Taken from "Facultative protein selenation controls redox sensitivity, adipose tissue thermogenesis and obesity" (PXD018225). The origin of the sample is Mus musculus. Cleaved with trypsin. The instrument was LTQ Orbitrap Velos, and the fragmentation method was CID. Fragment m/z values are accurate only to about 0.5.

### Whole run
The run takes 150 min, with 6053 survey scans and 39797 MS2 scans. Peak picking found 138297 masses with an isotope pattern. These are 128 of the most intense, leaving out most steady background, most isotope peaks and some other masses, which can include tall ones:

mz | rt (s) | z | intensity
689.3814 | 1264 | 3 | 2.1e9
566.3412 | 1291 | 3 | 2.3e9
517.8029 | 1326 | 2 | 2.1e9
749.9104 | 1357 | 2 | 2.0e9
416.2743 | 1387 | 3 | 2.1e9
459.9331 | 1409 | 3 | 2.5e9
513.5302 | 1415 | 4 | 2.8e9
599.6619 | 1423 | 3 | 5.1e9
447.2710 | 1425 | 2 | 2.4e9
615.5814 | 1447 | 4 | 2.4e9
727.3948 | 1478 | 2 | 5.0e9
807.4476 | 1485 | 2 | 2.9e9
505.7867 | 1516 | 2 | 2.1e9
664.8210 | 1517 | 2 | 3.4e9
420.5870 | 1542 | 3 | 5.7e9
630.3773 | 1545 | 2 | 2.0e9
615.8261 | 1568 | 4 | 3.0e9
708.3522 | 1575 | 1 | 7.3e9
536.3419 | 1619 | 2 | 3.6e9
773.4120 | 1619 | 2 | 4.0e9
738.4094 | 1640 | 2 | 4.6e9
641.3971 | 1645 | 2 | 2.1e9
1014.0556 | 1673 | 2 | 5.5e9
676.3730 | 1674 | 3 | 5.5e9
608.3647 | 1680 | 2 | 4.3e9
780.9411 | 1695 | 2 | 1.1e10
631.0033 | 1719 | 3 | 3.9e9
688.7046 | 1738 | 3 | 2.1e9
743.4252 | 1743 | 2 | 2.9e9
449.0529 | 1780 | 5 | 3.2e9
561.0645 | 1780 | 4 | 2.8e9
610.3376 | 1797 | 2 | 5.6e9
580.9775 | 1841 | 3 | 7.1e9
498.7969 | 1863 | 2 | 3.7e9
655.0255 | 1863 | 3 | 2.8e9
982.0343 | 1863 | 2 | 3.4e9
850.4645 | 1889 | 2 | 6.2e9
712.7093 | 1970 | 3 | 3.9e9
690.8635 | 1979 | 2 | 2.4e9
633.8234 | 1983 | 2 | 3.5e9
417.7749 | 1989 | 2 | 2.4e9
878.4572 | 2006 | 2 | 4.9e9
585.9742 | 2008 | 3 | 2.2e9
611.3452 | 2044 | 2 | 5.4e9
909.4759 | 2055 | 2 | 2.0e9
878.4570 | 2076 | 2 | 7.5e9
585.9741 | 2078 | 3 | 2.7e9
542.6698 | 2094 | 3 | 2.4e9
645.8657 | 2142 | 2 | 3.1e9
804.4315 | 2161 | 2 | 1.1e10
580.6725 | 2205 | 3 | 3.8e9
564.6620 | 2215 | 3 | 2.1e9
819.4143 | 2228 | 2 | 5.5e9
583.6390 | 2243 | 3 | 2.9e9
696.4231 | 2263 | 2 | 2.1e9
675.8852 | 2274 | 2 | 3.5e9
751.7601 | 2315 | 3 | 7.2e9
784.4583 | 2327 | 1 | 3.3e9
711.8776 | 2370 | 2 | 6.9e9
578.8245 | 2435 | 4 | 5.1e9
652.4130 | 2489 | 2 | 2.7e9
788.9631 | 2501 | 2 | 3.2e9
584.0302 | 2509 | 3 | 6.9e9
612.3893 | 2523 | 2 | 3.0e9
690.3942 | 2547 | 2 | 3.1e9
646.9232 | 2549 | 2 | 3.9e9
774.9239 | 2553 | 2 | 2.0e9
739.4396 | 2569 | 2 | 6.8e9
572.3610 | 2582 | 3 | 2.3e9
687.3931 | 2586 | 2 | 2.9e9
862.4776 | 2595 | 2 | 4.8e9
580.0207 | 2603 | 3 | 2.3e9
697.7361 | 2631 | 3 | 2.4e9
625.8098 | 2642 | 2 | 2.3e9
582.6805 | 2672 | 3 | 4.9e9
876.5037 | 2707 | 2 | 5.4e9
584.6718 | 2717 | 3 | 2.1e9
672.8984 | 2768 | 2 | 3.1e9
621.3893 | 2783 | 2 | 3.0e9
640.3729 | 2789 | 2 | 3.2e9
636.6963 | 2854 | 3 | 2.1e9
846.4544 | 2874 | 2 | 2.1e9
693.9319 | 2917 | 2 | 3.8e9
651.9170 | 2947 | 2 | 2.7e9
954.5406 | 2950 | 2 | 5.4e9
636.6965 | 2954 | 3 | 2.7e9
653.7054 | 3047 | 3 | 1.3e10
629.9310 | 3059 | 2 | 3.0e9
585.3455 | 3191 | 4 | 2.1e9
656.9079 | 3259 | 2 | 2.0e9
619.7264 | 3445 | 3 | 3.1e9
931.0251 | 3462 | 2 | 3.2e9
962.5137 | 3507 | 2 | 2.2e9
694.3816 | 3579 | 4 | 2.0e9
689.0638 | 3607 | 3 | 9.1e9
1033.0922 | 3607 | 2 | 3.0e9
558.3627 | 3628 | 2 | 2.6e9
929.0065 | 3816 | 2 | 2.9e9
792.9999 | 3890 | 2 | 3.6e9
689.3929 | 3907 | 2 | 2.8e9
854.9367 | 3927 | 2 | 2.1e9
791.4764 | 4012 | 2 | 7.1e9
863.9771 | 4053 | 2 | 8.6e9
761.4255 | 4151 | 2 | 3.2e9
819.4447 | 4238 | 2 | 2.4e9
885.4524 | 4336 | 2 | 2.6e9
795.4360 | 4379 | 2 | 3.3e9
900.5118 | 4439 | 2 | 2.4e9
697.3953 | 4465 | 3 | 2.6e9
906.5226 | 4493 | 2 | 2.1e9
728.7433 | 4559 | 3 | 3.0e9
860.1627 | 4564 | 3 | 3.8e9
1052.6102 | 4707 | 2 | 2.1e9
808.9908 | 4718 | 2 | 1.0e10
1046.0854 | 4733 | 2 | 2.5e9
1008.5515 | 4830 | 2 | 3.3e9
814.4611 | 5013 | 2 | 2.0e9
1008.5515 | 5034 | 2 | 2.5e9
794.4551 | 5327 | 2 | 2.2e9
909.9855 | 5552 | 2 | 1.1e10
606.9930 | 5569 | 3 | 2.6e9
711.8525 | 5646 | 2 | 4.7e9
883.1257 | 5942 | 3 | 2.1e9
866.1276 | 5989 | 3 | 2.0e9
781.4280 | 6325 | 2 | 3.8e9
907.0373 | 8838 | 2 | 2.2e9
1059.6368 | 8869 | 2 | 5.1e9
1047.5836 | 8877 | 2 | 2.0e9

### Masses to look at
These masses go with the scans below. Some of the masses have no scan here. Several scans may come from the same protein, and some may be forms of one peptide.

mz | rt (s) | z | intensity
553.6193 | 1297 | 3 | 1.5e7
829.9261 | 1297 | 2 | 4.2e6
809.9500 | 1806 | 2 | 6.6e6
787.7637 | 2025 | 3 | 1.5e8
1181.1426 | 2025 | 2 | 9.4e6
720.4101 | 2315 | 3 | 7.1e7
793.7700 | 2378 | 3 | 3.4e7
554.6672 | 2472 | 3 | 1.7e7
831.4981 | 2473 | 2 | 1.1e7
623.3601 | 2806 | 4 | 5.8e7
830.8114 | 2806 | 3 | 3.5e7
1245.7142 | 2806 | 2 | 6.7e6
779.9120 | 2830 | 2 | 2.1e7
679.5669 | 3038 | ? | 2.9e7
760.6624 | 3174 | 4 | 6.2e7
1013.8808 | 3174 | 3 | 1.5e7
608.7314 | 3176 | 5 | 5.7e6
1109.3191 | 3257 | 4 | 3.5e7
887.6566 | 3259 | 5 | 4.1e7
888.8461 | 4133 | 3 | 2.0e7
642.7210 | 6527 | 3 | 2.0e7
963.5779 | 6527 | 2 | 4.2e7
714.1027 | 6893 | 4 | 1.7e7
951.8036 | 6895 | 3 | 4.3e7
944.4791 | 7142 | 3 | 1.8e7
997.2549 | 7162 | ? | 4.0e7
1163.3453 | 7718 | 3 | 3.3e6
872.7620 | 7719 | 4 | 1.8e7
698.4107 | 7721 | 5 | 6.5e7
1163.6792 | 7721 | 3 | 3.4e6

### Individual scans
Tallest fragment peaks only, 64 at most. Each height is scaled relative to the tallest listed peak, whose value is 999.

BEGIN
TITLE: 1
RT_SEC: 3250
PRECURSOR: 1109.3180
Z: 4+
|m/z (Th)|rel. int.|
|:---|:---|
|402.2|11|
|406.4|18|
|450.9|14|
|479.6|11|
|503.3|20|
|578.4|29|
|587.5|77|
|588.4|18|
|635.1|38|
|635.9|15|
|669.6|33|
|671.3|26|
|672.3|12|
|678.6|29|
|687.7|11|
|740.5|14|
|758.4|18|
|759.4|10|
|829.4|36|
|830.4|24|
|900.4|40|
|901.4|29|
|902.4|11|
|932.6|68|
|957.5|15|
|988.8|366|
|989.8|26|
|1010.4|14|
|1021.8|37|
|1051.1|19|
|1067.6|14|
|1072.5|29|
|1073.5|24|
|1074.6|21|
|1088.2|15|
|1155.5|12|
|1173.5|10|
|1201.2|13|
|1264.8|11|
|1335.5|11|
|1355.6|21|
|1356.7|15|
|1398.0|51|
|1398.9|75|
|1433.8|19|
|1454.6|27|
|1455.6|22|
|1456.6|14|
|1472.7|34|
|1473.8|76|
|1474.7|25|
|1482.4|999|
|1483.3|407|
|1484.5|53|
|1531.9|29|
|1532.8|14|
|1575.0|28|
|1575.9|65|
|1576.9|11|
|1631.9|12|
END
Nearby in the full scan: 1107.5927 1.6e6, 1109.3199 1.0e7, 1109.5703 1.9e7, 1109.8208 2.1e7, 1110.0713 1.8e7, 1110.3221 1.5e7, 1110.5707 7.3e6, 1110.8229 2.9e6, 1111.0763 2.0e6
Ion assignments:
  1575.0 y24 2+
  402.2 b2 +[+229.1629]-GD
  503.3 b3 +T
  671.3 b5 +PA
  829.4 b7 +SA
  900.4 b8 +A
  957.5 b9 +G
  1072.5 b10 +D
  1472.7 b14
  1355.6 b13-H2O
  672.3 b5 isotope
  830.4 b7 isotope
  901.4 b8 isotope
  1073.5 b10 isotope
  1356.7 b13-H2O isotope
Best candidate: [+229.1629]-GDTPASAAGDTLSVPAPAVQHEDTIK[+229.1629]TEC[+125.0477]PNTNEGK[+229.1629] [0.90]

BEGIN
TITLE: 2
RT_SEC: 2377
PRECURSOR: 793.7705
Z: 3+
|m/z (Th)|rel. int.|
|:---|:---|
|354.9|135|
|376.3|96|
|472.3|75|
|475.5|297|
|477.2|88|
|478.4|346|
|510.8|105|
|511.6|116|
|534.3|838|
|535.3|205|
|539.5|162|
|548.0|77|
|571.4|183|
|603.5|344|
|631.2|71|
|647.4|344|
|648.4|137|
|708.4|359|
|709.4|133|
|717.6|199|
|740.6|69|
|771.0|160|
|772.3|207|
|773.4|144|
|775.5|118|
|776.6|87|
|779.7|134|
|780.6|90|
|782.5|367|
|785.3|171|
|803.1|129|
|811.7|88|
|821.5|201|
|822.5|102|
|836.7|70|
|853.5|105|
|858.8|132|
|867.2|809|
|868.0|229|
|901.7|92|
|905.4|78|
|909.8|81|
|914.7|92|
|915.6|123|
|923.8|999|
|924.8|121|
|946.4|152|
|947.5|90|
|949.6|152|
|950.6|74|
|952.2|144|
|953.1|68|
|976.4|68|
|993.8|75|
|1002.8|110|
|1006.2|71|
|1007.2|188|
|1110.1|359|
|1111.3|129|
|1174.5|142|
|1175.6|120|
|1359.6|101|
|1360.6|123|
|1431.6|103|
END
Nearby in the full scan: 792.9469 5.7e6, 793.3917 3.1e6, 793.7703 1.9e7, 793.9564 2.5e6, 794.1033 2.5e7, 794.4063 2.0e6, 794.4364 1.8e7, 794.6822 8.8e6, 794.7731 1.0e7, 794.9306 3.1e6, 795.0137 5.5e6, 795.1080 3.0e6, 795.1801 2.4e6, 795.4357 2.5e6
Ion assignments:
  376.3 y1 +K[+229.1629]
  477.2 y2 +T
  534.3 y3 +G
  647.4 y4 +I
  775.5 y5 +Q
  946.4 y7 +GN
  1174.5 y8 +C[+125.0477]
  1359.6 y10 +GQ
  836.7 y13 2+ +IQA
  905.4 y14 2+ +H
  472.3 b2 +[+229.1629]-EI
  571.4 b3 +V
  708.4 b4 +H
  354.9 b4 2+
  821.5 b5 +I
  949.6 b6 +Q
  475.5 b6 2+
  510.8 b7 2+ +A
  539.5 b8 2+ +G
  603.5 b9 2+ +Q
  717.6 b10 2+ +C[+125.0477]
  803.1 b12 2+ +GN
  867.2 b13 2+ +Q
  923.8 b14 2+ +I
  952.2 b15 2+ +G
  771.0 y12-H2O 2+
  1002.8 b16 2+ or y16-NH3 2+
  535.3 y3 isotope
  648.4 y4 isotope
  709.4 b4 isotope
  822.5 b5 isotope
  947.5 y7 isotope
  950.6 b6 isotope
  1175.6 y8 isotope
Best candidate: [+229.1629]-EIVHIQAGQC[+125.0477]GNQIGTK[+229.1629] [0.99]

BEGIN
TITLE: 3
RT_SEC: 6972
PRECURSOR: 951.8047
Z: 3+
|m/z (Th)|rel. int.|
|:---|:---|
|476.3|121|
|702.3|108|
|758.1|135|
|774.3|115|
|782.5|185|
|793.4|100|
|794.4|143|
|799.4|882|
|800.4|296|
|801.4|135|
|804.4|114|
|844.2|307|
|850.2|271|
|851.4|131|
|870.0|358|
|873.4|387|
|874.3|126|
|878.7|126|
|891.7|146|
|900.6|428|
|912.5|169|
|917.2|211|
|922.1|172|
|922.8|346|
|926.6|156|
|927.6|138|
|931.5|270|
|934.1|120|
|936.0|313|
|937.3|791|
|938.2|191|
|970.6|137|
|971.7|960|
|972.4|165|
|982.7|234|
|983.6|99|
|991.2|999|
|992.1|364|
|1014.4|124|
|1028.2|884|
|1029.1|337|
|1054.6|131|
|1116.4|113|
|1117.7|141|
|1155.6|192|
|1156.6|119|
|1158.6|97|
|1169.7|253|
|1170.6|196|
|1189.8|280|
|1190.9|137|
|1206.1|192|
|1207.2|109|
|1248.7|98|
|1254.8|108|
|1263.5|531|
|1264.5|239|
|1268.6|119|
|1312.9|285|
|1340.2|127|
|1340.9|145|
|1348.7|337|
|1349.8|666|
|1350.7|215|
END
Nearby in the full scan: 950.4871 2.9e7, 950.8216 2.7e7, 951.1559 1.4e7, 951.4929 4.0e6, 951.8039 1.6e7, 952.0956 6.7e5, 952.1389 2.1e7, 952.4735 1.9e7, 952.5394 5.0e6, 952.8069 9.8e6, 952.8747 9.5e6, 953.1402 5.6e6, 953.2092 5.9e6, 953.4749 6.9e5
Ion assignments:
  476.3 y4
  702.3 y6 +PE
  799.4 y7 +P
  912.5 y8 +I
  1054.6 y10 +AA
  1155.6 y11 +T
  934.1 y17 2+
  991.2 y18 2+ +N
  1206.1 y21 2+ +C[+125.0477]SD
  1263.5 y22 2+ +N
  873.4 b5
  793.4 b11 2+
  900.6 b13 2+ +LT
  936.0 b14 2+ +A
  971.7 b15 2+ +A
  1028.2 b16 2+ +I
  1189.8 b19 2+ +PPE
  1340.2 b22 2+ +SLT
  782.5 y7-NH3
  1268.6 b8-NH3 or y12
  800.4 y7 isotope
  874.3 b5 isotope
  1156.6 y11 isotope
Best candidate: [+229.1629]-VNC[+125.0477]SDNEFTQALTAAIPPESLTR, carrying a sodium ion in place of a proton (+21.982 Da) at an undetermined site [0.90]

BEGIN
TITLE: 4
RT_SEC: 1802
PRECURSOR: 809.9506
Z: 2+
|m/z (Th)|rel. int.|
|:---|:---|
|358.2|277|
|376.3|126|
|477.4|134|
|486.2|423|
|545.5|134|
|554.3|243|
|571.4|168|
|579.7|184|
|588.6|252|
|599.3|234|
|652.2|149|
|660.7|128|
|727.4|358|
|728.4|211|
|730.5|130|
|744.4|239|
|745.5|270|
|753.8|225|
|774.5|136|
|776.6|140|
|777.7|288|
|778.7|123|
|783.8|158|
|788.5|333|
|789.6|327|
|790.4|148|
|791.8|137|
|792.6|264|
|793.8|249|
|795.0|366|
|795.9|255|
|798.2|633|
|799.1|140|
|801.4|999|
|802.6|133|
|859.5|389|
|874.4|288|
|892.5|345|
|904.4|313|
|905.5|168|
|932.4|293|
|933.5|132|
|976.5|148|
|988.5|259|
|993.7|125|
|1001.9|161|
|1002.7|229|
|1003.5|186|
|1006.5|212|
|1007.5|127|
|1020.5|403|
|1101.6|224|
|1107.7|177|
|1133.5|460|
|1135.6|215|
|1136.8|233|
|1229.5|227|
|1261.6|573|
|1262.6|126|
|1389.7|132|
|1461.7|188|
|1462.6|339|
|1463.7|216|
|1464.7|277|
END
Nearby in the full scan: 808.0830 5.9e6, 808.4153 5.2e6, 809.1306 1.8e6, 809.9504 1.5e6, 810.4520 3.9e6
Ion assignments:
  745.5 y6
  892.5 y7 +F
  1020.5 y8 +Q
  1133.5 y9 +L
  1261.6 y10 +Q
  358.2 b1 +[+229.1629]-Q
  486.2 b2 +Q
  599.3 b3 +L
  727.4 b4 +Q
  988.5 b6 +FN
  1101.6 b7 +L
  1229.5 b8 +Q
  571.4 a3
  874.4 b5 or y7-H2O
  801.4 precursor-H2O 2+
  728.4 b4 isotope
  1262.6 y10 isotope
Best candidate: [+229.1629]-QQLQFNLQNTR [0.99]

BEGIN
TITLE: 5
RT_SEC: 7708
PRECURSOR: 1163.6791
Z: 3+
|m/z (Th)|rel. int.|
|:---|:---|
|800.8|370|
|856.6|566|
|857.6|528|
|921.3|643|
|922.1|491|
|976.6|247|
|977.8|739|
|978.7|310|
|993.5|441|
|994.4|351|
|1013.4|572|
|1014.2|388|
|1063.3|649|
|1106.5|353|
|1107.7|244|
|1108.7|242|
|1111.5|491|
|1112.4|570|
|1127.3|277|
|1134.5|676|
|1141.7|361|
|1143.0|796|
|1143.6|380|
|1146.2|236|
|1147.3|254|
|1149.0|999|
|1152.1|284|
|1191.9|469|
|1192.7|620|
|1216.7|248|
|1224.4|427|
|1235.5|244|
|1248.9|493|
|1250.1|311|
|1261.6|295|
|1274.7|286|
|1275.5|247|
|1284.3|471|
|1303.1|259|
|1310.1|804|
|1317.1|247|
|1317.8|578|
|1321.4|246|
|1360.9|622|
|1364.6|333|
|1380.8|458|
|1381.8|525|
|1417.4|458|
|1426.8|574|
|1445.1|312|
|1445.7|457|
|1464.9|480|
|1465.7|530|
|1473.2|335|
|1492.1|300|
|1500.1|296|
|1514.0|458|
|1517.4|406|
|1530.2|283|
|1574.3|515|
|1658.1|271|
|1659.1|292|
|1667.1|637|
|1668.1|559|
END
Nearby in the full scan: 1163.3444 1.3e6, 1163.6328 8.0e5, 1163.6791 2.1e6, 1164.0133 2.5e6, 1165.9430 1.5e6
Ion assignments:
  993.5 y6
  1106.5 y7 +L
  1235.5 y8 +E
  1364.6 y9 +E
  1473.2 y22 2+
  800.8 b11 2+
  921.3 b13 2+ +IQ
  977.8 b14 2+ +L
  1013.4 b15 2+ +A
  1127.3 b17 2+ +VE
  1191.9 b18 2+ +E
  1380.8 b21 2+ +LHQ
  1445.1 b22 2+ +Q
  856.6 y5 or b6
  976.6 y6-NH3 or y22-H2O 3+
  1317.1 y19 2+ or b20 2+
  994.4 y6 isotope
  1107.7 y7 isotope
Best candidate: [+229.1629]-IISLLSGK[+229.1629]EEAIQLAVEELHQQHSK[+229.1629] with an M+1 precursor [0.70]; else [+229.1629]-IISLLSGK[+229.1629]EEAIQ[+0.9840]LAVEELHQQHSK[+229.1629] [0.10]; else anything else [0.20]

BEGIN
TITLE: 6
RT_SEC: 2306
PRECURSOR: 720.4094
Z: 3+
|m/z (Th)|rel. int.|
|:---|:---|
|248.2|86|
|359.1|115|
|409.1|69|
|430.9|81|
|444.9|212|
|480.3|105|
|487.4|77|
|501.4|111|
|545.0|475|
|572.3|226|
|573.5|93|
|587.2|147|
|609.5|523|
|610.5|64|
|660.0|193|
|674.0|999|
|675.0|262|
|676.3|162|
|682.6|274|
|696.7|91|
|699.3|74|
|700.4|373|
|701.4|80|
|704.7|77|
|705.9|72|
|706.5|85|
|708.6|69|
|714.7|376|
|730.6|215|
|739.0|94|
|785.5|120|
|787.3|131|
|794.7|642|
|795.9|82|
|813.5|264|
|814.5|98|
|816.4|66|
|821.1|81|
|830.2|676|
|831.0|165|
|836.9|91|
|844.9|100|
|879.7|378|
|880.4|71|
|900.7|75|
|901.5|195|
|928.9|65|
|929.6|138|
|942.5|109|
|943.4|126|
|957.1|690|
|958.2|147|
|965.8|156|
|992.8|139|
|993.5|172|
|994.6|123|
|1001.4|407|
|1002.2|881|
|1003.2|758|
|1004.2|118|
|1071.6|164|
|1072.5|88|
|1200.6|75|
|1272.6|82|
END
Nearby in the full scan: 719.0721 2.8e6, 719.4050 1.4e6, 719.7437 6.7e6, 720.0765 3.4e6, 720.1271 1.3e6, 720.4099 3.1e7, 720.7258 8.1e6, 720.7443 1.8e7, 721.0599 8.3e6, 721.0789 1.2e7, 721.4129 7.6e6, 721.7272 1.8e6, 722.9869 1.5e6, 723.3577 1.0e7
Ion assignments:
  501.4 y4
  572.3 y5 +A
  700.4 y6 +Q
  813.5 y7 +L
  942.5 y8 +E
  1071.6 y9 +E
  1200.6 y10 +E
  359.1 b1 +[+229.1629]-E
  409.1 b3 2+ +K[+229.1629]T
  444.9 b4 2+ +A
  480.3 b5 2+ +A
  545.0 b6 2+ +E
  609.5 b7 2+ +E
  674.0 b8 2+ +E
  730.6 b9 2+ +L
  794.7 b10 2+ +Q
  830.2 b11 2+ +A
  879.7 b12 2+ +V
  928.9 b13 2+ +V
  993.5 b14 2+ +Q
  699.3 b2-NH3
  785.5 b10-H2O 2+
  821.1 b11-H2O 2+
  714.7 precursor-H2O 3+
  573.5 y5 isotope
  701.4 y6 isotope
  814.5 y7 isotope
  1072.5 y9 isotope
Best candidate: [+229.1629]-EK[+229.1629]TAAEEELQAVVQR [0.99]

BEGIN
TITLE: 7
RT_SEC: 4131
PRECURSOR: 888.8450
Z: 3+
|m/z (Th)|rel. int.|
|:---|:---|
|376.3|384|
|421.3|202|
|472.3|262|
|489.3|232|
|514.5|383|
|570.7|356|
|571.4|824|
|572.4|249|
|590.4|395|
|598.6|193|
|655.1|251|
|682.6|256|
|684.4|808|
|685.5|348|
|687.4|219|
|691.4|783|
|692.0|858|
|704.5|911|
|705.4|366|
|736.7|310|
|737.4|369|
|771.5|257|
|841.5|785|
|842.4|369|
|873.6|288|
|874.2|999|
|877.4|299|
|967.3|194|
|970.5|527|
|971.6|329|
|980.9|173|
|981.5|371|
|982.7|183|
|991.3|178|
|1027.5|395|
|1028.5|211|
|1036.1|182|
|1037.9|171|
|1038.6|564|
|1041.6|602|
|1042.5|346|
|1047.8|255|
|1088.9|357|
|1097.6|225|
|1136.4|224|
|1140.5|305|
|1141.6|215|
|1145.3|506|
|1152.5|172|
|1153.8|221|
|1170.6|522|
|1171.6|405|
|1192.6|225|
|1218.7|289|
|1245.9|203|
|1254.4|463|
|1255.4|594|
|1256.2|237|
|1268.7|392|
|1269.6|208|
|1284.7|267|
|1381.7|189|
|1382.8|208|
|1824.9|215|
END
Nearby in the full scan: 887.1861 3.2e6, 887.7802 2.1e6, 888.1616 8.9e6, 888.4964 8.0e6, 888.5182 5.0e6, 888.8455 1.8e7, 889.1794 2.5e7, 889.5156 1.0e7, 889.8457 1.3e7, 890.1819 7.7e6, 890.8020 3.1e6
Ion assignments:
  376.3 y1 +K[+229.1629]
  489.3 y2 +L
  590.4 y3 +T
  704.5 y4 +N
  841.5 y5 +H
  421.3 y5 2+
  970.5 y6 +E
  1041.6 y7 +A
  1170.6 y8 +E
  991.3 y15 2+
  1047.8 y16 2+ +L
  1097.6 y17 2+ +V
  571.4 b3 +[+229.1629]-NQV
  684.4 b4 +L
  771.5 b5 +S
  1027.5 b7 +QQ
  1140.5 b8 +L
  1268.7 b9 +Q
  1381.7 b10 +L
  691.4 b10 2+
  981.5 b15 2+
  1037.9 b16 2+ +N
  1088.9 b17 2+ +T
  1145.3 b18 2+ +L
  687.4 y4-NH3
  682.6 b10-H2O 2+
  472.3 b2 or y2-NH3
  685.5 b4 isotope
  705.4 y4 isotope
  842.4 y5 isotope
  971.6 y6 isotope
  1028.5 b7 isotope
  1042.5 y7 isotope
  1141.6 b8 isotope
  1171.6 y8 isotope
  1269.6 b9 isotope
Best candidate: [+229.1629]-NQVLSQQLQLLEAEHNTLK[+229.1629] [0.99]

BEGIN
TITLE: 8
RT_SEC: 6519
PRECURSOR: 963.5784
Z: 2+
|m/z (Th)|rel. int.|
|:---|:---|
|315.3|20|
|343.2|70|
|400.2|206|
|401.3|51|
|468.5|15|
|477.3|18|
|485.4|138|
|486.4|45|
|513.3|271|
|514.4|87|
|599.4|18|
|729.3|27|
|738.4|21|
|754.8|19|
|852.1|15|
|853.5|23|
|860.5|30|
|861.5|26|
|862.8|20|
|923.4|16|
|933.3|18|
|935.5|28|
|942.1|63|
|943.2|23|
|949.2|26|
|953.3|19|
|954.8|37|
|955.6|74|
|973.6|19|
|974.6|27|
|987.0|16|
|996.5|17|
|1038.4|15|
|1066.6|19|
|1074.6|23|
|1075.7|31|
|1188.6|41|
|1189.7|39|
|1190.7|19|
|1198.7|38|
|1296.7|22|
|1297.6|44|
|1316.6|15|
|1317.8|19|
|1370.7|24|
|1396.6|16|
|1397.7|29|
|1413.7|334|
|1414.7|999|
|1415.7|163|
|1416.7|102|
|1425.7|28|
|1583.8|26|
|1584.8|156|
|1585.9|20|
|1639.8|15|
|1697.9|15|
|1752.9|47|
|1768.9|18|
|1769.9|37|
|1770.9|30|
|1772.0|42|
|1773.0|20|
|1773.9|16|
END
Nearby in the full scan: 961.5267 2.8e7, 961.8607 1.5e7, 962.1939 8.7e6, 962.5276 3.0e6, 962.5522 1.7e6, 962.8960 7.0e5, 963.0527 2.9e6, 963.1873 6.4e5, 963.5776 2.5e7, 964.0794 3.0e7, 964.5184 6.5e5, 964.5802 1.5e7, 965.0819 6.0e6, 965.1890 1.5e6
Ion assignments:
  401.3 y3 +LLR
  729.3 y6 +VQT
  860.5 y7 +M
  1074.6 y9 +TL
  1188.6 y10 +N
  1413.7 y12 +PQ
  1583.8 y14 +GI
  343.2 b1 +[+229.1629]-L
  400.2 b2 +G
  513.3 b3 +I
  738.4 b5 +PQ
  1296.7 b10
  955.6 y8-H2O
  935.5 b7-H2O
  315.3 a1
  485.4 a3
  954.8 precursor-H2O 2+
  514.4 b3 isotope
Best candidate: [+229.1629]-LGIPQNTLMVQTLLR [0.99]

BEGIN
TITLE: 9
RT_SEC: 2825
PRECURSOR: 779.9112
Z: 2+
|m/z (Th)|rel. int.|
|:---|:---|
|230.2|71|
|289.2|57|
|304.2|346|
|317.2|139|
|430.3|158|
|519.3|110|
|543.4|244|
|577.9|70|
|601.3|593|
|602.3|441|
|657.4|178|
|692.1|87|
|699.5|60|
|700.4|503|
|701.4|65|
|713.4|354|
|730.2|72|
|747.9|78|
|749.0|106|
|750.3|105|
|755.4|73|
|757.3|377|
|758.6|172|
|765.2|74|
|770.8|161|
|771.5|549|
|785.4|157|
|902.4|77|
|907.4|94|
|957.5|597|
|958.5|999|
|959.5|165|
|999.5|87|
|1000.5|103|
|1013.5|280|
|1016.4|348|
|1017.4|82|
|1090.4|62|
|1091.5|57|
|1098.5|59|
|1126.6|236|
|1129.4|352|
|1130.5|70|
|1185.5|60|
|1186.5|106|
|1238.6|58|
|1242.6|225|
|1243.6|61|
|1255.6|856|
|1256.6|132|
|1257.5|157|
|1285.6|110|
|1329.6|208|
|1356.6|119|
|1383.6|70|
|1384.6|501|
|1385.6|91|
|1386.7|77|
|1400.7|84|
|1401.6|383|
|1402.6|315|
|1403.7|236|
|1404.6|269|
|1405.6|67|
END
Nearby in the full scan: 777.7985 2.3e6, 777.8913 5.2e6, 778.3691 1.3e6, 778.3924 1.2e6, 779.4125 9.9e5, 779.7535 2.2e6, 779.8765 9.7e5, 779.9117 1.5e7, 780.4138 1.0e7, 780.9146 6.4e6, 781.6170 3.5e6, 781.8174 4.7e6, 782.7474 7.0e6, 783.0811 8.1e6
Ion assignments:
  304.2 y2 +ER
  902.4 y6
  1016.4 y7 +N
  1129.4 y8 +L
  1242.6 y9 +L
  317.2 b1 +[+229.1629]-S
  430.3 b2 +L
  543.4 b3 +L
  657.4 b4 +N
  785.4 b5 +Q
  1013.5 b6 +C[+125.0477]
  1126.6 b7 +I
  1255.6 b8 +E
  1384.6 b9 +E
  757.3 y5-NH3
  1238.6 b8-NH3
  289.2 a1
  1098.5 a7
  770.8 precursor-H2O 2+
  1017.4 y7 isotope
  1130.5 y8 isotope
  1243.6 y9 isotope
  1256.6 b8 isotope
  1385.6 b9 isotope
Best candidate: [+229.1629]-SLLNQC[+125.0477]IEER [0.99]

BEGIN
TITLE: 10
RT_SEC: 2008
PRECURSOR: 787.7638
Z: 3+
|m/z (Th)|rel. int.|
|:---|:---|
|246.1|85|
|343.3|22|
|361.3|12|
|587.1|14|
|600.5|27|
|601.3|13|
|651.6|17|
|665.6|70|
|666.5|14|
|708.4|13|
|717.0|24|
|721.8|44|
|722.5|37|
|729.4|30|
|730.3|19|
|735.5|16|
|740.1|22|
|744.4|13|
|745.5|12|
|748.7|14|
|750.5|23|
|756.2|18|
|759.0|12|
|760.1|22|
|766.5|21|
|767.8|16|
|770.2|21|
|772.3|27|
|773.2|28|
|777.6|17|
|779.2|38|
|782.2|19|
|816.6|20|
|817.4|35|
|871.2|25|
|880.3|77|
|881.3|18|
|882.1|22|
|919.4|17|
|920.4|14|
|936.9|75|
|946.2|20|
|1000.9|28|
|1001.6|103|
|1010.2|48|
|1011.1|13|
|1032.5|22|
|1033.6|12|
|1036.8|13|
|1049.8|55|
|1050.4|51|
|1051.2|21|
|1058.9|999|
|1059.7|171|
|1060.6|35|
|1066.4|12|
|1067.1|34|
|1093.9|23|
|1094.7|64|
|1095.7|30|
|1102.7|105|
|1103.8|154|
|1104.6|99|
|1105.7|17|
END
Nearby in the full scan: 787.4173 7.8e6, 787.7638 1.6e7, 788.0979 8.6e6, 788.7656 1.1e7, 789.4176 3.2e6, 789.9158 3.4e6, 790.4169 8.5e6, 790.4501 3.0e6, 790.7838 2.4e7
Ion assignments:
  246.1 y2 +AR
  1032.5 y9
  760.1 y11 2+ +K[+229.1629]E
  1010.2 y15 2+
  343.3 b1 +[+229.1629]-L
  600.5 b3 +QE
  729.4 b4 +E
  665.6 b7 2+ +NK[+229.1629]E
  880.3 b11 2+
  1058.9 b14 2+ +LED
  601.3 b3 isotope
  1033.6 y9 isotope
Best candidate: [+229.1629]-LQEENK[+229.1629]ELTSQLEDAR [0.99]

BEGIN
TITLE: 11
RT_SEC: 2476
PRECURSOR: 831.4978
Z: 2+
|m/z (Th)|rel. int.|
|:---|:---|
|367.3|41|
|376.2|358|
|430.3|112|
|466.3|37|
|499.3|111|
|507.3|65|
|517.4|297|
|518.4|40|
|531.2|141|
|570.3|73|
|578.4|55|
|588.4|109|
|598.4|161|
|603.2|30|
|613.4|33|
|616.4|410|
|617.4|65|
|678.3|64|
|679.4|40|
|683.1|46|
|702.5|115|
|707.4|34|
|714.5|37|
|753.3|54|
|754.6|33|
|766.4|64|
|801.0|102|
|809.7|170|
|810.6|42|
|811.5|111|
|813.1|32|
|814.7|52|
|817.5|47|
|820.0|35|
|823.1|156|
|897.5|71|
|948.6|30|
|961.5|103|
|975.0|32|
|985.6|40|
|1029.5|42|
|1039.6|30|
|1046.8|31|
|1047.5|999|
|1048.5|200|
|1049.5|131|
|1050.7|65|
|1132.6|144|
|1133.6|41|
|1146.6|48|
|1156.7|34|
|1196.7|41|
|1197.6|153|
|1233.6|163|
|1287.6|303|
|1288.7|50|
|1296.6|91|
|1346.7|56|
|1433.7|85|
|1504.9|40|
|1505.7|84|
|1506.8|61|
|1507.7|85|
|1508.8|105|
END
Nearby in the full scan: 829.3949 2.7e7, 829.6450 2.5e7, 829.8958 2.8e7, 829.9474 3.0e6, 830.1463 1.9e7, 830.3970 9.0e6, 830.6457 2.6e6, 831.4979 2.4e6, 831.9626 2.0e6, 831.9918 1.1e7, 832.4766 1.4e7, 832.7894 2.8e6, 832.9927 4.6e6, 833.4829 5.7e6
Ion assignments:
  376.2 y1 +K[+229.1629]
  507.3 y2 +M
  707.4 y4 +TV
  948.6 y6 +LQ
  1196.7 y8 +FT
  367.3 b1 +[+229.1629]-H
  466.3 b2 +V
  613.4 b3 +F
  714.5 b4 +T
  588.4 y3-H2O
  817.5 y5-H2O
  1039.6 b7-NH3
Best candidate: [+229.1629]-HVFTLQTVMK[+229.1629] [0.99]

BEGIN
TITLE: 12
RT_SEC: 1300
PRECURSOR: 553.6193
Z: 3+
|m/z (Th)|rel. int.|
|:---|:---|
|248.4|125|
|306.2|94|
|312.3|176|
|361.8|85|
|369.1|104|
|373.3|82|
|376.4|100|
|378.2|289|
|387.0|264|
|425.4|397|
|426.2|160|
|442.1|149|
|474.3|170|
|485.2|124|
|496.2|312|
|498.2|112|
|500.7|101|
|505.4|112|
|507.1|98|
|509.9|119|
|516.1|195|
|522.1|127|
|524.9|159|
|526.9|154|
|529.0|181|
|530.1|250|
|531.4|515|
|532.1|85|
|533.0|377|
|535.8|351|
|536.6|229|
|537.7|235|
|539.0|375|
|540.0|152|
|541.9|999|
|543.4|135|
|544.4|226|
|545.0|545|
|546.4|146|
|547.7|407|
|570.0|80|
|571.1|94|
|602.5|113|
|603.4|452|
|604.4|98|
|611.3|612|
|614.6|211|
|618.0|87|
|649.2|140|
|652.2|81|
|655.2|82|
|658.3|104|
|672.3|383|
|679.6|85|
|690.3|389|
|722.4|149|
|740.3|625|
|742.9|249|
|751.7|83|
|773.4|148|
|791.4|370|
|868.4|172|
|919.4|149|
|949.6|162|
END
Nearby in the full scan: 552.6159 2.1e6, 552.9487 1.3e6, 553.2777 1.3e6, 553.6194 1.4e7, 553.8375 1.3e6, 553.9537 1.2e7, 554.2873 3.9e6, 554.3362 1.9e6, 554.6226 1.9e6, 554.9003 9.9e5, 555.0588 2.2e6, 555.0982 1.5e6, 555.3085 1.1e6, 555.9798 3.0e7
Ion assignments:
  312.3 y2 +HR
  425.4 y3 +L
  496.2 y4 +A
  611.3 y5 +D
  306.2 y5 2+
  740.3 y6 +E
  868.4 y7 +Q
  485.2 y8 2+ +T
  529.0 y9 2+ +S
  474.3 b2 +[+229.1629]-IM
  603.4 b3 +E
  690.3 b4 +S
  791.4 b5 +T
  919.4 b6 +Q
  524.9 b7 2+ +E
  618.0 b9 2+ +DA
  742.9 b11 2+ +LH
  773.4 b5-H2O
  547.7 precursor-H2O 3+
  426.2 y3 isotope
  604.4 b3 isotope
Best candidate: [+229.1629]-IMESTQEDALHR [0.99]

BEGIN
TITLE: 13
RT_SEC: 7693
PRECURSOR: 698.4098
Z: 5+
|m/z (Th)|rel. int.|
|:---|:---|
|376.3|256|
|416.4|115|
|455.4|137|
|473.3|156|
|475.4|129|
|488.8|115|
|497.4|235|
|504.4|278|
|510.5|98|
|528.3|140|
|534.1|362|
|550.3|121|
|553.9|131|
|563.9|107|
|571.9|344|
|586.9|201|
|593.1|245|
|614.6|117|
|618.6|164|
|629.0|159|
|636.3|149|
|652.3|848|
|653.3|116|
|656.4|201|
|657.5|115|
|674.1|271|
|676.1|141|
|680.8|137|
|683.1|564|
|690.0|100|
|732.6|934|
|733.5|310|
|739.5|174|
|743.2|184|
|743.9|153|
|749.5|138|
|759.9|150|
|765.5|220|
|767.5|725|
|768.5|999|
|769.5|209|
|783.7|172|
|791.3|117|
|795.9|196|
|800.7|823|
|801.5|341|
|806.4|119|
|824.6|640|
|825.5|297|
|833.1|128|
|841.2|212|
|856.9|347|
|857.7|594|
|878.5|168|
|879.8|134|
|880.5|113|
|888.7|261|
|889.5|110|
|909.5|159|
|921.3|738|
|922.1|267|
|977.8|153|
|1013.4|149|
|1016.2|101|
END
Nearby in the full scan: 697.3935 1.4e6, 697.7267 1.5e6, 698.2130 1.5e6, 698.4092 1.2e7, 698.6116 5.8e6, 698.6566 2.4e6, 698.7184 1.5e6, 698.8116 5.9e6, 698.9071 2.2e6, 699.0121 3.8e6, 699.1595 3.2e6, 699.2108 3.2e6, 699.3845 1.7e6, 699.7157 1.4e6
Ion assignments:
  376.3 y1 +K[+229.1629]
  683.1 y9 2+
  732.6 y10 2+ +V
  824.6 y12 2+ +LA
  888.7 y13 2+ +Q
  636.3 b8 2+
  800.7 b11 2+ +EEA
  977.8 b14 2+ +IQL
  1013.4 b15 2+ +A
  878.5 y19 3+ or b20 3+
  921.3 b13 2+ or b21 3+
Best candidate: [+229.1629]-IISLLSGK[+229.1629]EEAIQLAVEELHQQHSK[+229.1629] [0.99]

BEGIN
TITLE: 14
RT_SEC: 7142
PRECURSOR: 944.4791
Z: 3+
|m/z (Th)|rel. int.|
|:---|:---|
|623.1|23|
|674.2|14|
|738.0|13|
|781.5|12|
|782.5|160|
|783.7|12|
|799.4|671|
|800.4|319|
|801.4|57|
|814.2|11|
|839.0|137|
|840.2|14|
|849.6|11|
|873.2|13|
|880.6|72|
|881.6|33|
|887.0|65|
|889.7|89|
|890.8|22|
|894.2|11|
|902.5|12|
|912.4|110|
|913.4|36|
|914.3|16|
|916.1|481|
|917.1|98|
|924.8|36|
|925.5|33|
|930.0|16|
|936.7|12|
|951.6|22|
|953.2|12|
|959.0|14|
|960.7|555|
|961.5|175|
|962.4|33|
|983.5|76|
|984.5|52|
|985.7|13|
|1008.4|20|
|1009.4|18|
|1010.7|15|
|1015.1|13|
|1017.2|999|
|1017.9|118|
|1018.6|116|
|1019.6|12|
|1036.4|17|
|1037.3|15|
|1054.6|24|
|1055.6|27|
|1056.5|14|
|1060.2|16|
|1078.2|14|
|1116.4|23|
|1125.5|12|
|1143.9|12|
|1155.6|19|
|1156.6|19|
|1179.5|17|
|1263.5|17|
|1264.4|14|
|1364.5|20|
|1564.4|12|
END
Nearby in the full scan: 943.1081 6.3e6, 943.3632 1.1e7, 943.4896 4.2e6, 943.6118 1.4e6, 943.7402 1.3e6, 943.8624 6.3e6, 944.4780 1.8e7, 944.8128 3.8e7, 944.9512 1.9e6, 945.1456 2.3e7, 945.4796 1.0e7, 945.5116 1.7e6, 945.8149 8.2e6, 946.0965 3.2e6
Compared with scan 3, this peptide measures about 21.98 Da lighter. Recurring here: scan 3's y7, y8 and y10. Shifted by that mass, divided by the ion's charge: scan 3's b11 2+ to 782.5, b13 2+ to 889.7, b14 2+ to 924.8, b15 2+ to 960.7, b16 2+ to 1017.2.
Ion assignments:
  799.4 y7
  912.4 y8 +I
  983.5 y9 +A
  1054.6 y10 +A
  1116.4 b7
  1364.5 b9 +FT
  782.5 b11 2+ +QA
  839.0 b12 2+ +L
  889.7 b13 2+ +T
  924.8 b14 2+ +A
  960.7 b15 2+ +A
  1017.2 b16 2+ +I
  880.6 b13-H2O 2+
  916.1 b14-H2O 2+
  951.6 b15-H2O 2+
  800.4 y7 isotope
  913.4 y8 isotope
  984.5 y9 isotope
Best candidate: [+229.1629]-VNC[+125.0477]SDNEFTQALTAAIPPESLTR [0.90]

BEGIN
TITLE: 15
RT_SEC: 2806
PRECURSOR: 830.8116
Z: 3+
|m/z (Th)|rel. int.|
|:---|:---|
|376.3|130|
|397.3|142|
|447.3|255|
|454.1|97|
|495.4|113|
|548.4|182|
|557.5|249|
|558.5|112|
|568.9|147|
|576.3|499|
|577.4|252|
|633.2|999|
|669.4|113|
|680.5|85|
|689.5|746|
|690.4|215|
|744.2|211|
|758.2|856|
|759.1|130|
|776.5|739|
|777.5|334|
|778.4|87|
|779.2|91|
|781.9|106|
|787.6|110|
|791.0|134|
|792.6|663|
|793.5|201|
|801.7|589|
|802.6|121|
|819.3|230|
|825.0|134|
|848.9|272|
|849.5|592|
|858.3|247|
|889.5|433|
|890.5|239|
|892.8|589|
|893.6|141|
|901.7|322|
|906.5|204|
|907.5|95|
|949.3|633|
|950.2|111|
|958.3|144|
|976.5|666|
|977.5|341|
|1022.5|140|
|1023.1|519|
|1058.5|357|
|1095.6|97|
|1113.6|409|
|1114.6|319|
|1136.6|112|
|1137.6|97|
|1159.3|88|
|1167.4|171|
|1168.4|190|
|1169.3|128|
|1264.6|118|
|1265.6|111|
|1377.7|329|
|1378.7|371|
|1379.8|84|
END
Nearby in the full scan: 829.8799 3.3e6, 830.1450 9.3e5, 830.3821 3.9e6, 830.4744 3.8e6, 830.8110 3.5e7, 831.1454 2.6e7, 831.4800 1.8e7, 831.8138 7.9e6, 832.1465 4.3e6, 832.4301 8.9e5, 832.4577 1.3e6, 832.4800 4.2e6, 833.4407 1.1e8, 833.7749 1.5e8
Ion assignments:
  376.3 y1 +K[+229.1629]
  447.3 y2 +A
  576.3 y3 +E
  776.5 y5 +SI
  889.5 y6 +L
  976.5 y7 +S
  1113.6 y8 +H
  557.5 y8 2+
  849.5 y13 2+
  397.3 b5 2+
  906.5 b6 +L
  1136.6 b8 +TE
  568.9 b8 2+
  1264.6 b9 +Q
  633.2 b9 2+
  1377.7 b10 +I
  758.2 b11 2+ +H
  801.7 b12 2+ +S
  858.3 b13 2+ +L
  901.7 b14 2+ +S
  958.3 b15 2+ +I
  1058.5 b17 2+ +EA
  495.4 y11 3+ or b7-H2O 2+
  680.5 b10-H2O 2+ or b4
  689.5 b10 2+ or y4
  792.6 b12-H2O 2+ or y12 2+
  1022.5 b16 2+ or y16-H2O 2+
  1095.6 y17 2+ or y8-H2O
  825.0 precursor-H2O 3+
  577.4 y3 isotope
  777.5 y5 isotope
  890.5 y6 isotope
  907.5 b6 isotope
  977.5 y7 isotope
  1114.6 y8 isotope
  1137.6 b8 isotope
  1265.6 b9 isotope
Best candidate: [+229.1629]-AQHNLLTEQIHSLSIEAK[+229.1629] [0.99]

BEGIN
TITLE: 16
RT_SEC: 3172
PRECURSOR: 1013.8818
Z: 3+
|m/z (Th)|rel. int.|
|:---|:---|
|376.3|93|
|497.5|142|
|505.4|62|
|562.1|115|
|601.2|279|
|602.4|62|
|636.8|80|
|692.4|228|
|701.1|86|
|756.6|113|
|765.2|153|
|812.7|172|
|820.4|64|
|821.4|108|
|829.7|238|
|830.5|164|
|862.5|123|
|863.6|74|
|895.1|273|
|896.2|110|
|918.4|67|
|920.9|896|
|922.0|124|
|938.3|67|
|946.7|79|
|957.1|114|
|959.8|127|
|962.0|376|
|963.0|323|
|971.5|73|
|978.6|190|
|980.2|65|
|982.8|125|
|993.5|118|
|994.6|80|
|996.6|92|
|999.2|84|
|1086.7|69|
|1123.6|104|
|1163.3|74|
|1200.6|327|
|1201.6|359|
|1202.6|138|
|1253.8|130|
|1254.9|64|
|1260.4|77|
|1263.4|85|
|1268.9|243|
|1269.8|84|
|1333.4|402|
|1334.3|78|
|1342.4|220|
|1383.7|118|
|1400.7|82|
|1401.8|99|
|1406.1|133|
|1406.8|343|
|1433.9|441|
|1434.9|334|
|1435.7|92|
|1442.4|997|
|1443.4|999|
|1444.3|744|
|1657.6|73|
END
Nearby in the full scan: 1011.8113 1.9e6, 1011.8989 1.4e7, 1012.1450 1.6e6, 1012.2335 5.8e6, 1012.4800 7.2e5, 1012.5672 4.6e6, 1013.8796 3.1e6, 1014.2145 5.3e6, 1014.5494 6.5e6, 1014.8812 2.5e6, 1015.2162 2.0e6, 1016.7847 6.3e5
Ion assignments:
  376.3 y1 +K[+229.1629]
  505.4 y2 +E
  862.5 y3 +K[+229.1629]
  993.5 y4 +M
  497.5 y4 2+
  562.1 y5 2+ +E
  756.6 y8 2+ +EME
  920.9 y11 2+ +AEQ
  1200.6 b6
  601.2 b6 2+
  636.8 b7 2+ +A
  1400.7 b8 +E
  701.1 b8 2+
  765.2 b9 2+ +Q
  829.7 b10 2+ +E
  895.1 b11 2+ +M
  959.8 b12 2+ +E
  1253.8 b7-H2O
  863.6 y3 isotope
  994.6 y4 isotope
  1254.9 b7-H2O isotope
Best candidate: [+229.1629]-EK[+229.1629]QLQDAEQEMEEMK[+229.1629]EK[+229.1629] [0.99]

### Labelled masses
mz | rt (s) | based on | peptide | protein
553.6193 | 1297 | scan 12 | [+229.1629]-IMESTQEDALHR | Golgb1
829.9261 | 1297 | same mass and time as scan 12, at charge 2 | [+229.1629]-IMESTQEDALHR | Golgb1
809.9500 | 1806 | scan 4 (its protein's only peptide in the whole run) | [+229.1629]-QQLQFNLQNTR | Arhgap42 (rests on one peptide)
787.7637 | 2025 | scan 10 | [+229.1629]-LQEENK[+229.1629]ELTSQLEDAR | Golgb1
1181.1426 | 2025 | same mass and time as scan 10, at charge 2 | [+229.1629]-LQEENK[+229.1629]ELTSQLEDAR | Golgb1
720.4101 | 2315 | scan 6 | [+229.1629]-EK[+229.1629]TAAEEELQAVVQR | Golgb1
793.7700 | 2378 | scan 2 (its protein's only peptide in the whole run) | [+229.1629]-EIVHIQAGQC[+125.0477]GNQIGTK[+229.1629] | Tubb6 (rests on one peptide)
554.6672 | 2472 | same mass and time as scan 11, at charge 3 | [+229.1629]-HVFTLQTVMK[+229.1629] | Fastkd2
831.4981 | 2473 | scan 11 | [+229.1629]-HVFTLQTVMK[+229.1629] | Fastkd2
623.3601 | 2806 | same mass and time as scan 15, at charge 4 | [+229.1629]-AQHNLLTEQIHSLSIEAK[+229.1629] | Golgb1
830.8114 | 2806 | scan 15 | [+229.1629]-AQHNLLTEQIHSLSIEAK[+229.1629] | Golgb1
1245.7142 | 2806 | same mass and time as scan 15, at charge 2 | [+229.1629]-AQHNLLTEQIHSLSIEAK[+229.1629] | Golgb1
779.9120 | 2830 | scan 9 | [+229.1629]-SLLNQC[+125.0477]IEER | Toe1
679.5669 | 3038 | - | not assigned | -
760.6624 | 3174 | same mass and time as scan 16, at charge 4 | [+229.1629]-EK[+229.1629]QLQDAEQEMEEMK[+229.1629]EK[+229.1629] | Golgb1
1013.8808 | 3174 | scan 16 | [+229.1629]-EK[+229.1629]QLQDAEQEMEEMK[+229.1629]EK[+229.1629] | Golgb1
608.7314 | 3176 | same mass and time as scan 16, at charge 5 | [+229.1629]-EK[+229.1629]QLQDAEQEMEEMK[+229.1629]EK[+229.1629] | Golgb1
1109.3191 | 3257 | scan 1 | [+229.1629]-GDTPASAAGDTLSVPAPAVQHEDTIK[+229.1629]TEC[+125.0477]PNTNEGK[+229.1629] | a variant or close relative of Immt
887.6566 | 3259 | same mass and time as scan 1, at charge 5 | [+229.1629]-GDTPASAAGDTLSVPAPAVQHEDTIK[+229.1629]TEC[+125.0477]PNTNEGK[+229.1629] | a variant or close relative of Immt
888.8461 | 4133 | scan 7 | [+229.1629]-NQVLSQQLQLLEAEHNTLK[+229.1629] | Golgb1
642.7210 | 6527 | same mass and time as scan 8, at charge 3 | [+229.1629]-LGIPQNTLMVQTLLR | Fastkd2
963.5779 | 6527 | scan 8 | [+229.1629]-LGIPQNTLMVQTLLR | Fastkd2
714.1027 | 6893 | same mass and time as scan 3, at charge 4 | [+229.1629]-VNC[+125.0477]SDNEFTQALTAAIPPESLTR + a sodium ion in place of a proton (+21.982 Da) (site open) | Immt
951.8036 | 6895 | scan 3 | [+229.1629]-VNC[+125.0477]SDNEFTQALTAAIPPESLTR, carrying a sodium ion in place of a proton (+21.982 Da) at an undetermined site | Immt
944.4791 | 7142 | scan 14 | [+229.1629]-VNC[+125.0477]SDNEFTQALTAAIPPESLTR | Immt
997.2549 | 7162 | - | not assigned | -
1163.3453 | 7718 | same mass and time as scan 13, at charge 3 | [+229.1629]-IISLLSGK[+229.1629]EEAIQLAVEELHQQHSK[+229.1629] | Golgb1
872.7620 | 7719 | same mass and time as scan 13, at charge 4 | [+229.1629]-IISLLSGK[+229.1629]EEAIQLAVEELHQQHSK[+229.1629] | Golgb1
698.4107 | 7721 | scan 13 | [+229.1629]-IISLLSGK[+229.1629]EEAIQLAVEELHQQHSK[+229.1629] | Golgb1
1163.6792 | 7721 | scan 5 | [+229.1629]-IISLLSGK[+229.1629]EEAIQLAVEELHQQHSK[+229.1629] with an M+1 precursor (uncertain) | Golgb1, if the peptide is right

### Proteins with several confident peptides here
- Scans 1, 3 and 14: 2 peptides of MICOS complex subunit Mic60 (Immt, Q8CAQ8) or of its close relatives.
- Scans 6, 7, 10, 12, 13, 15 and 16: 7 peptides of Golgb1 protein (Golgb1, B2RWW2). These scans cover residues 45-56, 297-315, 790-807, 1076-1090, 1650-1666, 2270-2285 and 2372-2396 of its 3238 residues. Scan 5 may belong here too.
- Scans 8 and 11: 2 peptides of FAST kinase domain-containing protein 2, mitochondrial (Fastkd2, Q922E6). These scans cover residues 228-242 and 292-301 of its 689 residues.